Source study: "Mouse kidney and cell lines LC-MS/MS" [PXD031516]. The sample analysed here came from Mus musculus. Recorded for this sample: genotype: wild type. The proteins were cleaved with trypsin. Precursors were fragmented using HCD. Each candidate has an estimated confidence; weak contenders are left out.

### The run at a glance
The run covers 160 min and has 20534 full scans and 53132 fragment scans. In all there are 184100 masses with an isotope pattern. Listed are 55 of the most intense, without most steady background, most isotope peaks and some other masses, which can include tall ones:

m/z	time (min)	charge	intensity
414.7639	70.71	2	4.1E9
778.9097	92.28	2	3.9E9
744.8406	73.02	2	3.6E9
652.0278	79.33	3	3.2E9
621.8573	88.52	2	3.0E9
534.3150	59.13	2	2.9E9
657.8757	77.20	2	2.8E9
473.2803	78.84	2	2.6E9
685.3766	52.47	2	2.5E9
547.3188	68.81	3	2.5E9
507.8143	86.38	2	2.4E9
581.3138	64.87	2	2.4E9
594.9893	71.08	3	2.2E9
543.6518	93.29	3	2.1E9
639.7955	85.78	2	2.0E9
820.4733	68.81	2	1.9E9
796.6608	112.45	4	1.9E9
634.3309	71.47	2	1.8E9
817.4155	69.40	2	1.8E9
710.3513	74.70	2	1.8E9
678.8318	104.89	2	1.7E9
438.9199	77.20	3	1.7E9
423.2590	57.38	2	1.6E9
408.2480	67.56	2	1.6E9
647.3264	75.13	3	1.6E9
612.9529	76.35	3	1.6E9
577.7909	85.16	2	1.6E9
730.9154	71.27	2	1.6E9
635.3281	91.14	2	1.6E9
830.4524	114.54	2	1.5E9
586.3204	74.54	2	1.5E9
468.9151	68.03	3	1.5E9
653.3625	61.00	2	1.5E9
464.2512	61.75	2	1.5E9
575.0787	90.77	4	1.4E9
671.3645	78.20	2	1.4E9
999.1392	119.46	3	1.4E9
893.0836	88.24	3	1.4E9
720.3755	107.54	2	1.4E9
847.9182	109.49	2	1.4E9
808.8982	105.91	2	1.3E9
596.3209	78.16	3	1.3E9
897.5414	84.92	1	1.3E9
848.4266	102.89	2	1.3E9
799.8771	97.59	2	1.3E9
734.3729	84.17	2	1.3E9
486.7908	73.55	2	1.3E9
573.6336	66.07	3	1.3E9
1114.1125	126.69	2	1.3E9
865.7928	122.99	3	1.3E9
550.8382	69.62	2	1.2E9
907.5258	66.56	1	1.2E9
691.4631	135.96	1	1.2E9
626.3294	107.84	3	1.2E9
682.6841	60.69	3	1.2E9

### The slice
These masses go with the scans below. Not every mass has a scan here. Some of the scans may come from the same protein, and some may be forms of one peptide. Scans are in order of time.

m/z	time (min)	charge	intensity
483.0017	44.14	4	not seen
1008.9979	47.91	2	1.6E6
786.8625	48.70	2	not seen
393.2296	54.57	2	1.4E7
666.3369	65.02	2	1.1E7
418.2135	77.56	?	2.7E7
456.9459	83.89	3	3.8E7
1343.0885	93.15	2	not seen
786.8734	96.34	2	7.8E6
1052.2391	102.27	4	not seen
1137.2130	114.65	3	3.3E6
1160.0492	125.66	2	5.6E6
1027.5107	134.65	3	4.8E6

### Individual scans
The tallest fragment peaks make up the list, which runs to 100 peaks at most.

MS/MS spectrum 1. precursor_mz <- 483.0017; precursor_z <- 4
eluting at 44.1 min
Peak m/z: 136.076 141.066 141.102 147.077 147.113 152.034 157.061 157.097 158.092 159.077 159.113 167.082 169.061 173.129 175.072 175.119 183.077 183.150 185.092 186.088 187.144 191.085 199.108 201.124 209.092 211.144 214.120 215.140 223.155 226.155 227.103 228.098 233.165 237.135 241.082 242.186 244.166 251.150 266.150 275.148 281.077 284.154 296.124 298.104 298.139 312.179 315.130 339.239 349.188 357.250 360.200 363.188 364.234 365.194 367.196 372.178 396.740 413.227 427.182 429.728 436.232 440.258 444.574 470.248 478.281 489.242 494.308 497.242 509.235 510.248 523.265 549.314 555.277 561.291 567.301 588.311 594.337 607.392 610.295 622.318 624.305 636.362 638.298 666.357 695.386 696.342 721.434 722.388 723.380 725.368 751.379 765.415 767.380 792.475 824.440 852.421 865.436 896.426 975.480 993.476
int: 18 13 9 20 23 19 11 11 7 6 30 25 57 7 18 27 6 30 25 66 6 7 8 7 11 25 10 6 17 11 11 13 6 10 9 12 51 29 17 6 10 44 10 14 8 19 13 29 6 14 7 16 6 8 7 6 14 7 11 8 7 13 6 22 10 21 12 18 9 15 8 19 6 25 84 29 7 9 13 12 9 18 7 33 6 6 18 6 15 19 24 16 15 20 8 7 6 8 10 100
First choice: GQEPSVPLKPEAEPGTHR
Assignment confidence: 99%
Not ruled out: none
Matched peaks: 158.092 -> a_2, 169.061 -> b_2-NH3, 175.119 -> y_1, 186.088 -> b_2, 275.148 -> y_5-H2O++, 284.154 -> y_5++, 298.104 -> b_3-NH3, 298.139 -> internal PEA, 312.179 -> y_2, 315.130 -> b_3, 339.239 -> internal PLK, 413.227 -> y_3, 427.182 -> internal PEAE, 444.574 -> y_12+++, 470.248 -> y_4, 497.242 -> y_9++, 561.291 -> y_10++, 567.301 -> y_5, 666.357 -> y_12++, 696.342 -> y_6, 767.380 -> y_7, 896.426 -> y_8, 993.476 -> y_9

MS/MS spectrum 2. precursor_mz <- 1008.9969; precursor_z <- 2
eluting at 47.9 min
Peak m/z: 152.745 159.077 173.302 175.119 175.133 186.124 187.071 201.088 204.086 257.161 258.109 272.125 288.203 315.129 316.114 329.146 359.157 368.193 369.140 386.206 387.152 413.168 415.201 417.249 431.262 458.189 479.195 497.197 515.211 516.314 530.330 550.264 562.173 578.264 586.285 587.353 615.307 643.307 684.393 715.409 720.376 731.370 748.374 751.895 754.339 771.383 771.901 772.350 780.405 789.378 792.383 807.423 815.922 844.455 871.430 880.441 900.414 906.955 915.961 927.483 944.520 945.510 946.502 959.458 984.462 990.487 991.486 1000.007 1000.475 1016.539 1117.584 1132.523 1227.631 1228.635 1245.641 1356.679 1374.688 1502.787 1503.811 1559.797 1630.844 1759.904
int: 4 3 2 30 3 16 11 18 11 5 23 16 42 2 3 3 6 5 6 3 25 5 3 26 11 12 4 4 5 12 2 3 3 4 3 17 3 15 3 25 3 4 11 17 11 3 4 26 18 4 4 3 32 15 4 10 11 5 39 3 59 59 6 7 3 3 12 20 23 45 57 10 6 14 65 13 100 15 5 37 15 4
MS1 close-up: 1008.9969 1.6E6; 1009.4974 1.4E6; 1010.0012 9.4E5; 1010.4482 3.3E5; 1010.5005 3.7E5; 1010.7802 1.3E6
First choice: ADAEAGKEQTATEQAVEIR
Assignment confidence: 99%
Not ruled out: none
Matched peaks: 159.077 -> a_2, 175.119 -> y_1, 186.124 -> internal GK, 187.071 -> b_2, 201.088 -> internal AE, 257.161 -> internal AGK, 258.109 -> b_3, 272.125 -> internal AEA, 288.203 -> y_2, 316.114 -> internal DAE, 329.146 -> internal EQA, 359.157 -> a_4, 368.193 -> internal KEQ-H2O, 369.140 -> b_4-H2O, 386.206 -> internal KEQ, 387.152 -> b_4, 417.249 -> y_3, 458.189 -> b_5, 497.197 -> b_6-H2O, 515.211 -> b_6, 516.314 -> y_4, 578.264 -> b_12-H2O++, 587.353 -> y_5, 615.307 -> a_7, 643.307 -> b_7, 715.409 -> y_6, 751.895 -> y_13++, 754.339 -> b_8-H2O, 771.901 -> y_14-NH3++, 772.350 -> b_8, 780.405 -> y_14++, 807.423 -> y_15-NH3++, 815.922 -> y_15++, 844.455 -> y_7, 871.430 -> y_16-H2O++, 880.441 -> y_16++, 900.414 -> b_9, 906.955 -> y_17-H2O++, 915.961 -> y_17++, 927.483 -> y_8-H2O, 945.510 -> y_8, 1000.475 -> prec-NH3++, 1016.539 -> y_9, 1117.584 -> y_10, 1227.631 -> y_11-H2O, 1228.635 -> y_11-NH3, 1245.641 -> y_11, 1356.679 -> y_12-H2O, 1374.688 -> y_12, 1502.787 -> y_13, 1559.797 -> y_14, 1630.844 -> y_15, 1759.904 -> y_16

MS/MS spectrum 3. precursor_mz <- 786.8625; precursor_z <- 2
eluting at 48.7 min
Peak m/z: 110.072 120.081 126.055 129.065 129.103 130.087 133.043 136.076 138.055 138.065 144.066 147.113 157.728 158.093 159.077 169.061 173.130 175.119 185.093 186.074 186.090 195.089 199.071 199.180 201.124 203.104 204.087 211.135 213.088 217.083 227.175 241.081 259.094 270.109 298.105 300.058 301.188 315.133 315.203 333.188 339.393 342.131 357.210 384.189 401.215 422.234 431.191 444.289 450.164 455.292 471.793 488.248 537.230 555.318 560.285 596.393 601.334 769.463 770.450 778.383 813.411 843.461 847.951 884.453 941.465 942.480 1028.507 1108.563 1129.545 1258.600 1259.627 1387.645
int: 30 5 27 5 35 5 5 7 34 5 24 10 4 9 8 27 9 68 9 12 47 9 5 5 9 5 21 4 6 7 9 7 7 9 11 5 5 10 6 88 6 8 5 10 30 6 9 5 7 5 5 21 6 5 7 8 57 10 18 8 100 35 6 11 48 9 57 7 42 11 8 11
First choice: GQEETSGAPDLSPER
Assignment confidence: 99%
Not ruled out: none
Matched peaks: 129.065 -> internal GA, 158.093 -> a_2, 169.061 -> b_2-NH3, 173.130 -> internal LS-CO, 175.119 -> y_1, 185.093 -> internal SP, 186.090 -> b_2, 201.124 -> internal LS, 213.088 -> internal PD, 241.081 -> internal EE-H2O, 259.094 -> internal EE, 298.105 -> b_3-NH3, 315.133 -> b_3, 384.189 -> y_3-NH3, 401.215 -> y_3, 488.248 -> y_4, 601.334 -> y_5, 813.411 -> y_7, 884.453 -> y_8, 941.465 -> y_9, 1028.507 -> y_10, 1129.545 -> y_11, 1258.600 -> y_12, 1387.645 -> y_13

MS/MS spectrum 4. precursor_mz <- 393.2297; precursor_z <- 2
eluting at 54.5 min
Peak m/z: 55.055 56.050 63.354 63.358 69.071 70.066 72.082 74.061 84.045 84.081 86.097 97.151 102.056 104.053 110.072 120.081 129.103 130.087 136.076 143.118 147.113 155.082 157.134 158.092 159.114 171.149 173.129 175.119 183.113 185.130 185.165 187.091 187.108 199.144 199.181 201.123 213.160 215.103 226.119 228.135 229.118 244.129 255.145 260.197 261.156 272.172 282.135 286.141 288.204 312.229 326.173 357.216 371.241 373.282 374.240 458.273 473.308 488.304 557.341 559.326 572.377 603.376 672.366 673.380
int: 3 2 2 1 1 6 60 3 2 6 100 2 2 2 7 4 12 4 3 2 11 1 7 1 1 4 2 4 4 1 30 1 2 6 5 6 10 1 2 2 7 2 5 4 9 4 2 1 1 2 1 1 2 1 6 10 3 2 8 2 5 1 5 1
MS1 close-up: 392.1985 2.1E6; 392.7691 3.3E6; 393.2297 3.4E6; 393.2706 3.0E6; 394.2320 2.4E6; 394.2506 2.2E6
First choice: LDVSVPR
Assignment confidence: 99%
Not ruled out: none
Matched peaks: 70.066 -> imm(P), 72.082 -> imm(V), 86.097 -> imm(L/I), 158.092 -> y_1-NH3, 159.114 -> internal VS-CO, 175.119 -> y_1, 187.108 -> internal VS, 201.123 -> a_2, 215.103 -> internal DV, 229.118 -> b_2, 255.145 -> y_2-NH3, 272.172 -> y_2, 371.241 -> y_3, 458.273 -> y_4, 557.341 -> y_5, 672.366 -> y_6
Probable co-eluting peptide: LVVVLNK (2+), giving 147.113 -> y_1, 213.160 -> b_2, 261.156 -> y_2, 312.229 -> b_3, 374.240 -> y_3, 473.308 -> y_4, 572.377 -> y_5

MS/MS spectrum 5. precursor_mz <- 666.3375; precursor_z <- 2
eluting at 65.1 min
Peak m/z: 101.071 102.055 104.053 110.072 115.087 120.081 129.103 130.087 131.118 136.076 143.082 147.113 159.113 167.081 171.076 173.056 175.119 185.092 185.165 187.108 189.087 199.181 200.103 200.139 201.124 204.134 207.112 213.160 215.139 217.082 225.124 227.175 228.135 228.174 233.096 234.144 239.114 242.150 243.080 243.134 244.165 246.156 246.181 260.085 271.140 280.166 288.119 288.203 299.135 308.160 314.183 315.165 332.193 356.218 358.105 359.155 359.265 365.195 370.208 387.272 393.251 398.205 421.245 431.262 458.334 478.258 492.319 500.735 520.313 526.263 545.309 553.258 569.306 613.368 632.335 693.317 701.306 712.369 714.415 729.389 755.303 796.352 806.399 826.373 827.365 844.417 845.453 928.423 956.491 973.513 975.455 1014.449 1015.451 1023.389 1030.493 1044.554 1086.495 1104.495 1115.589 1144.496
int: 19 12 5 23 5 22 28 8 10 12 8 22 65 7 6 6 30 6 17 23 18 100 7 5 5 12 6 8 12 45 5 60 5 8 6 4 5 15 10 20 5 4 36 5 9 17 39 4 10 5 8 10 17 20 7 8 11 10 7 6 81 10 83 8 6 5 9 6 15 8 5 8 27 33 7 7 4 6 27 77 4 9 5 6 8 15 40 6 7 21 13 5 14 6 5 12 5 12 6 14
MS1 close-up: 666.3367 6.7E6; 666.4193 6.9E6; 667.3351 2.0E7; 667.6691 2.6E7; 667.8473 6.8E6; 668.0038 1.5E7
First choice: SEAAQMTPEVLR
Assignment confidence: 99%
Not ruled out: none
Matched peaks: 101.071 -> imm(Q), 102.055 -> imm(E), 104.053 -> imm(M), 175.119 -> y_1, 189.087 -> a_2, 217.082 -> b_2, 288.119 -> b_3, 288.203 -> y_2, 359.155 -> b_4, 387.272 -> y_3, 478.258 -> y_8-H2O++, 613.368 -> y_5, 714.415 -> y_6, 845.453 -> y_7, 956.491 -> y_8-NH3, 973.513 -> y_8, 1044.554 -> y_9, 1115.589 -> y_10
Probable co-eluting peptide: ILEMDPSNVQGK (2+), giving 147.113 -> y_1, 204.134 -> y_2, 227.175 -> b_2, 332.193 -> y_3, 356.218 -> b_3, 431.262 -> y_4, 632.335 -> y_6, 729.389 -> y_7, 844.417 -> y_8, 975.455 -> y_9, 1104.495 -> y_10

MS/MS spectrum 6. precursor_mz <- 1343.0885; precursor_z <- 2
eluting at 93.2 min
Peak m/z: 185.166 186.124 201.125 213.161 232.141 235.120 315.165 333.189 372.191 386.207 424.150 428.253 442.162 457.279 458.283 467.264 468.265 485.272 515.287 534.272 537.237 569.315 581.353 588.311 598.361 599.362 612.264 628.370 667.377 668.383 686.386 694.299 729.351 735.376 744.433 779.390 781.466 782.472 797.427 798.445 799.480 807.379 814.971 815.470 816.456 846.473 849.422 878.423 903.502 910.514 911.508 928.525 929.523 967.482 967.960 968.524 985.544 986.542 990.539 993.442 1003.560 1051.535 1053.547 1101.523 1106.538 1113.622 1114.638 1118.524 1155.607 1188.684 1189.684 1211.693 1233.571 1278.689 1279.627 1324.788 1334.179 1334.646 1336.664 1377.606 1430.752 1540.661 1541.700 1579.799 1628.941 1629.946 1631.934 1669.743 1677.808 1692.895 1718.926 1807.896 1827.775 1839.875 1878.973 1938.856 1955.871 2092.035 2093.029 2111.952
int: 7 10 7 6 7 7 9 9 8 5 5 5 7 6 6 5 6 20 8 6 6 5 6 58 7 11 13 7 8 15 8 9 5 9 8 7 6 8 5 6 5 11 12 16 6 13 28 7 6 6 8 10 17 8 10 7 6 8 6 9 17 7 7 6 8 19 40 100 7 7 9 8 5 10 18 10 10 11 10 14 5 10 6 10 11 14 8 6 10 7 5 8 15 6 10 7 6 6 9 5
First choice: EGADSLGVQGTEYGSDPGDNFPGTTGR via the M+1 peak
Assignment confidence: 90%
Not ruled out: none
Matched peaks: 232.141 -> y_2, 333.189 -> y_3, 386.207 -> internal VQGT, 442.162 -> b_5-H2O, 588.311 -> y_6, 612.264 -> b_7-H2O, 729.351 -> b_8, 735.376 -> y_7, 849.422 -> y_8, 1118.524 -> y_11, 1233.571 -> y_12, 1377.606 -> y_14, 1540.661 -> y_15, 1827.775 -> y_18, 1955.871 -> y_19, 2111.952 -> y_21

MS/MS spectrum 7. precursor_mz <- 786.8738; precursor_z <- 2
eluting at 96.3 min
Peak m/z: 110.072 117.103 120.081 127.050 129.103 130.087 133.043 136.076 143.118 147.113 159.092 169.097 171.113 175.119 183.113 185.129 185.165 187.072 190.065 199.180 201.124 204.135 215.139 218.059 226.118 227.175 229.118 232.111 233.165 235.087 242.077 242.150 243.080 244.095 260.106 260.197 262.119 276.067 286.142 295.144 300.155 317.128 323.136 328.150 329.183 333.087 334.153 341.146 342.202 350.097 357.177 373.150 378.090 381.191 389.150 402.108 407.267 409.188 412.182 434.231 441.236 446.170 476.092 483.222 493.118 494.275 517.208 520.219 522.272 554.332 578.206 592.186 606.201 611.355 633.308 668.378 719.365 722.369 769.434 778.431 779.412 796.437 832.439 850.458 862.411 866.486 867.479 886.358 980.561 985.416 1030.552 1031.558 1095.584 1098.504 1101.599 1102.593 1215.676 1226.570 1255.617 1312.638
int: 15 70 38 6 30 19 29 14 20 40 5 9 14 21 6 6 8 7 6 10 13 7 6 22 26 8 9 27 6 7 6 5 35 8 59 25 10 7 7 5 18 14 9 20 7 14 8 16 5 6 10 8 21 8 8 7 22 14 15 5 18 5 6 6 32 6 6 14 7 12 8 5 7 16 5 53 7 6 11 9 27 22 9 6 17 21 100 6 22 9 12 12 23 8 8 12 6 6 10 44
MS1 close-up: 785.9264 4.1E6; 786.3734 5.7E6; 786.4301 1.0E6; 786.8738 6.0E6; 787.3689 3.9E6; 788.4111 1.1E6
First choice: (pyro)-QTQAAEELGEVTEGK
Assignment confidence: 90%
Not ruled out: none
Matched peaks: 129.103 -> y_1-H2O, 130.087 -> y_1-NH3, 147.113 -> y_1, 204.135 -> y_2, 323.136 -> b_3-H2O, 341.146 -> b_3, 412.182 -> b_4, 434.231 -> y_4, 483.222 -> b_5, 719.365 -> y_7, 832.439 -> y_8
Probable co-eluting peptide: GADILAYPPVVAGGNR (2+), giving 175.119 -> y_1, 244.095 -> b_3, 357.177 -> b_4, 769.434 -> y_8, 866.486 -> y_9

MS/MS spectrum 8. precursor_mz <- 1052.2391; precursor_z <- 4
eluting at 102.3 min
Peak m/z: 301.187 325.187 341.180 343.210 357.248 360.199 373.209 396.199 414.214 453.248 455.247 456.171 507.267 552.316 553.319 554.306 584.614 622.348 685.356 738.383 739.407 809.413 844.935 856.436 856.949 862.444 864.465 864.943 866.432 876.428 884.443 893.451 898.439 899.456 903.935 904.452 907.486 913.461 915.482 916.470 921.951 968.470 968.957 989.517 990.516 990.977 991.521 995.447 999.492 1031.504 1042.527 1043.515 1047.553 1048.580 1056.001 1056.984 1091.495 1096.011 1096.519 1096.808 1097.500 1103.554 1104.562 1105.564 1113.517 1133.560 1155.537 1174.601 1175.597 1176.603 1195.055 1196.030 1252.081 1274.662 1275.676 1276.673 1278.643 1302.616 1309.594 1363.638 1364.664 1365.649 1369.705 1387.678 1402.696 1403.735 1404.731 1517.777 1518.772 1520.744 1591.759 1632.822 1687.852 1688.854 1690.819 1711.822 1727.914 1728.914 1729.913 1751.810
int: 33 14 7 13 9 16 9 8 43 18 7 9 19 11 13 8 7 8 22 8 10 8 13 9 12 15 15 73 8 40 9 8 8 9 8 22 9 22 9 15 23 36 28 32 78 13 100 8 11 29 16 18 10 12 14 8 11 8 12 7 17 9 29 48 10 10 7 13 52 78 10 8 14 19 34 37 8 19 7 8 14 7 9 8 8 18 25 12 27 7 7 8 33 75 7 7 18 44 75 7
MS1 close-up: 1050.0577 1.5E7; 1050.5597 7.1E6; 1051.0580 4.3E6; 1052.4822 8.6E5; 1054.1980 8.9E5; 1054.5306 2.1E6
First choice: ILSAC(cam)EKNPTDAC(cam)QLNYDMHNPFDIC(cam)AASYRPIYR via the M+2 peak
Assignment confidence: 90%
Not ruled out: none
Matched peaks: 507.267 -> b_9++, 685.356 -> y_11++, 864.943 -> y_14++, 898.439 -> b_8-H2O, 916.470 -> b_8, 921.951 -> y_15++, 1056.001 -> y_17++, 1096.808 -> y_27+++, 1113.517 -> y_18++, 1195.055 -> y_19++, 1252.081 -> y_20++, 1363.638 -> y_22-H2O++, 1369.705 -> y_11, 1711.822 -> y_14-NH3

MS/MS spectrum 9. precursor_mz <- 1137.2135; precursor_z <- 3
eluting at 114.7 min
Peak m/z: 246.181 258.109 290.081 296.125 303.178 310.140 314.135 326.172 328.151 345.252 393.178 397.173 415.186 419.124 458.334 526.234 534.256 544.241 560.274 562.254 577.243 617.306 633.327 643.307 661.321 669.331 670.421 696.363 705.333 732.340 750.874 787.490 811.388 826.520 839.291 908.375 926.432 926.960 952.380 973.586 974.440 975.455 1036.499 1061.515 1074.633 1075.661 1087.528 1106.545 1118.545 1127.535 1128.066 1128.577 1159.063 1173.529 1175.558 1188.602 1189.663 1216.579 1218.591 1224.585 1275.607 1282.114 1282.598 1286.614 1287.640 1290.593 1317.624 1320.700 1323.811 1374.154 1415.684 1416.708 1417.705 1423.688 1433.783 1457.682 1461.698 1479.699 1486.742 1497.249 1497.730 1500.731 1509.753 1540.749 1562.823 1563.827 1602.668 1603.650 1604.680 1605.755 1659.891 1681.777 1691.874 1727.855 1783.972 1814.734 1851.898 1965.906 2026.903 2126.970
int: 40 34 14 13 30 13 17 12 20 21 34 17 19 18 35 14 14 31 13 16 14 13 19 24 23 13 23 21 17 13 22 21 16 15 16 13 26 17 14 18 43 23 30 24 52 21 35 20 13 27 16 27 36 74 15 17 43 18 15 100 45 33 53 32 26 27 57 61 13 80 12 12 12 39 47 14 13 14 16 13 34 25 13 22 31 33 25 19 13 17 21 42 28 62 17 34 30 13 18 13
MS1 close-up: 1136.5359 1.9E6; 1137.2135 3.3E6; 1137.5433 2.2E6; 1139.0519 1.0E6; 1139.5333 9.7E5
First choice: TPESFVLADMPVRPEWHELPNQEWSEQR via the M+2 peak
Assignment confidence: 90%
Not ruled out: none
Matched peaks: 296.125 -> internal PES-H2O, 303.178 -> y_2, 310.140 -> b_3-H2O, 314.135 -> internal PES, 328.151 -> b_3, 397.173 -> b_4-H2O, 415.186 -> b_4, 534.256 -> a_5, 544.241 -> b_5-H2O, 560.274 -> internal PESFV, 562.254 -> b_5, 633.327 -> a_6, 643.307 -> b_6-H2O, 661.321 -> b_6, 705.333 -> y_5, 974.440 -> y_15-NH3++, 1061.515 -> b_18++, 1159.063 -> y_18++, 1173.529 -> y_9, 1224.585 -> y_19++, 1282.114 -> y_20++, 1286.614 -> y_10, 1287.640 -> b_12, 1317.624 -> y_21++, 1374.154 -> y_22++, 1423.688 -> y_23++, 1479.699 -> b_25-H2O++, 1497.249 -> y_24++, 1540.749 -> y_25++

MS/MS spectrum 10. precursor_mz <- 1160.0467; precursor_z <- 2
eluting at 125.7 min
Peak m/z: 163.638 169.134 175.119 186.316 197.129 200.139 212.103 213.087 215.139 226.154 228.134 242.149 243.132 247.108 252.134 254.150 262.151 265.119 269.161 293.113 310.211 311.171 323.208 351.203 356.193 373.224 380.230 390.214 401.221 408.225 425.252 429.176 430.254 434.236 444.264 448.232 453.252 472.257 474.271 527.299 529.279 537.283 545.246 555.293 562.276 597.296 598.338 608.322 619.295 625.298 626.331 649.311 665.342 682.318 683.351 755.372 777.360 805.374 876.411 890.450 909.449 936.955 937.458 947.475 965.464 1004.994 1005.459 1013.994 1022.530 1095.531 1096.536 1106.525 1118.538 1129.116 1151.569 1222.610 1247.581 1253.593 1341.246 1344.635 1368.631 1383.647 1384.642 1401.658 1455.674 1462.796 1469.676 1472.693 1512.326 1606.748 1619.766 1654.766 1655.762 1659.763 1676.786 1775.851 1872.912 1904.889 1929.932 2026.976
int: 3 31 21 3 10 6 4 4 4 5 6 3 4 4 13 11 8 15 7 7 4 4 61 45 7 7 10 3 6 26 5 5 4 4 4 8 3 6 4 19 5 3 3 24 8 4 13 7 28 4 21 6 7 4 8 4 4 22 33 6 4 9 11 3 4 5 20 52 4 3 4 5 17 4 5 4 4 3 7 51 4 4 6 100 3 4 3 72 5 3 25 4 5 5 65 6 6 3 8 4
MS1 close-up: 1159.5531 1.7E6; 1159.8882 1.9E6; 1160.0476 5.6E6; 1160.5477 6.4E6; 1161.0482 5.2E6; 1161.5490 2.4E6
First choice: EYPGPVGFAGPELEAWGNWSR
Assignment confidence: 99%
Not ruled out: none
Matched peaks: 169.134 -> internal PV-CO, 175.119 -> y_1, 197.129 -> internal PV, 215.139 -> internal EL-CO, 243.132 -> internal EL, 252.134 -> internal PGP, 254.150 -> internal GPV, 262.151 -> y_2, 265.119 -> a_2, 293.113 -> b_2, 311.171 -> internal GPVG, 351.203 -> internal PGPV, 401.221 -> internal PVGF, 408.225 -> internal PGPVG, 429.176 -> b_4-H2O, 448.232 -> y_3, 472.257 -> internal PVGFA, 529.279 -> internal PVGFAG, 545.246 -> y_4-NH3, 555.293 -> internal PGPVGF, 562.276 -> y_4, 619.295 -> y_5, 625.298 -> b_6-H2O, 682.318 -> b_7-H2O, 805.374 -> y_6, 876.411 -> y_7, 936.955 -> y_17++, 937.458 -> y_17++ M+1, 965.464 -> y_18++, 1004.994 -> y_19-H2O++, 1005.459 -> y_8, 1013.994 -> y_19++, 1095.531 -> y_20++, 1118.538 -> y_9, 1247.581 -> y_10, 1344.635 -> y_11, 1383.647 -> y_12-H2O, 1384.642 -> y_12-NH3, 1401.658 -> y_12, 1455.674 -> y_13-NH3, 1472.693 -> y_13, 1619.766 -> y_14, 1659.763 -> y_15-NH3, 1676.786 -> y_15, 1775.851 -> y_16, 1872.912 -> y_17, 1929.932 -> y_18, 2026.976 -> y_19

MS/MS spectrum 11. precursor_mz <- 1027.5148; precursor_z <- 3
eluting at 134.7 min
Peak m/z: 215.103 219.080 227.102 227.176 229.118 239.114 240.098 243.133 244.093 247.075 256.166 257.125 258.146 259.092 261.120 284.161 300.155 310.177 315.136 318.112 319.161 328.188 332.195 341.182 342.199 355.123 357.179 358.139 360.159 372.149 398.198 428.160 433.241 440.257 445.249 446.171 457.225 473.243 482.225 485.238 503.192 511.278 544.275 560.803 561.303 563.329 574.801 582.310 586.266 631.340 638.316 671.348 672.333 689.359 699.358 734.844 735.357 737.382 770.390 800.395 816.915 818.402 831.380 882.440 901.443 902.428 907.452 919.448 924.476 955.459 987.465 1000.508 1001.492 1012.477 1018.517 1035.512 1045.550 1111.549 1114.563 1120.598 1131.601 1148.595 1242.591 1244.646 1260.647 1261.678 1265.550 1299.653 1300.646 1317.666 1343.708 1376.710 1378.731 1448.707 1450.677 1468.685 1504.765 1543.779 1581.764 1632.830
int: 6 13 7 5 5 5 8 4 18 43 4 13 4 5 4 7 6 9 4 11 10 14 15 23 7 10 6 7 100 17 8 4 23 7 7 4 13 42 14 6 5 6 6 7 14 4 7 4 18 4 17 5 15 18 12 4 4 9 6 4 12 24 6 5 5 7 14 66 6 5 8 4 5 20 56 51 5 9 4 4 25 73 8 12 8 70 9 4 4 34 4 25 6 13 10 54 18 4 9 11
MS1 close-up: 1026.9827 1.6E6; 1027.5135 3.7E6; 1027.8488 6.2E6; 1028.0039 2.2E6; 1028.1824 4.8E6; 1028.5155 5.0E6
First choice: (ac)-ATIEEIAHQIIDQQMGEIVTEQQTGQK
Assignment confidence: 99%
Not ruled out: none
Matched peaks: 215.103 -> b_2, 227.176 -> internal II, 229.118 -> internal ID, 243.133 -> internal IE, 244.093 -> internal DQ, 257.125 -> internal QQ, 258.146 -> y_2-NH3, 259.092 -> internal EE, 300.155 -> internal GEI, 310.177 -> b_3-H2O, 318.112 -> internal MGE, 328.188 -> b_3, 332.195 -> y_3, 357.179 -> internal IDQ, 372.149 -> internal DQQ, 433.241 -> y_4, 446.171 -> internal QMGE, 457.225 -> b_4, 485.238 -> internal IDQQ, 503.192 -> internal DQQM, 544.275 -> y_5-NH3, 561.303 -> y_5, 574.801 -> b_10++, 631.340 -> b_11++, 671.348 -> y_6-H2O, 672.333 -> y_6-NH3, 689.359 -> y_6, 699.358 -> b_6, 770.390 -> b_7, 800.395 -> y_7-H2O, 816.915 -> b_14++, 818.402 -> y_7, 882.440 -> b_15++, 901.443 -> y_8-H2O, 902.428 -> y_8-NH3, 907.452 -> b_8, 919.448 -> y_8, 1000.508 -> y_9-H2O, 1001.492 -> y_9-NH3, 1018.517 -> y_9, 1035.512 -> b_9, 1120.598 -> a_10, 1131.601 -> y_10, 1148.595 -> b_10, 1244.646 -> b_11-NH3, 1260.647 -> y_11, 1261.678 -> b_11, 1299.653 -> y_12-H2O, 1300.646 -> y_12-NH3, 1317.666 -> y_12, 1376.710 -> b_12, 1448.707 -> y_13, 1504.765 -> b_13, 1632.830 -> b_14

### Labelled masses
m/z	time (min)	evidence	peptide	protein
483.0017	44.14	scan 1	GQEPSVPLKPEAEPGTHR	Apobr
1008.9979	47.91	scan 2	ADAEAGKEQTATEQAVEIR	Apobr
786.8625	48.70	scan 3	GQEETSGAPDLSPER	Apobr
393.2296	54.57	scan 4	LDVSVPR	Apobr
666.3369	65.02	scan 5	SEAAQMTPEVLR	Apobr
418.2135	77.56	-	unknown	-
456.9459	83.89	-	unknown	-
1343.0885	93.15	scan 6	EGADSLGVQGTEYGSDPGDNFPGTTGR via the M+1 peak	Apobr
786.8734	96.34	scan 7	(pyro)-QTQAAEELGEVTEGK	Apobr
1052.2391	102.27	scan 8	ILSAC(cam)EKNPTDAC(cam)QLNYDMHNPFDIC(cam)AASYRPIYR via the M+2 peak	Copa
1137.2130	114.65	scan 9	TPESFVLADMPVRPEWHELPNQEWSEQR via the M+2 peak	Ptpn12
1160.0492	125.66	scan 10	EYPGPVGFAGPELEAWGNWSR	Apobr
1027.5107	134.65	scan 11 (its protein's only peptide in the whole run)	(ac)-ATIEEIAHQIIDQQMGEIVTEQQTGQK	Nr2c1 (rests on one peptide)

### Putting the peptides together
- Scans 1, 2, 3, 4, 5, 6, 7 and 10: 8 peptides of Apolipoprotein B receptor (Apobr, Q8VBT6). These scans cover residues 40-54, 123-140, 280-306, 434-445, 473-487, 493-513, 525-543 and 839-845 of its 942 residues.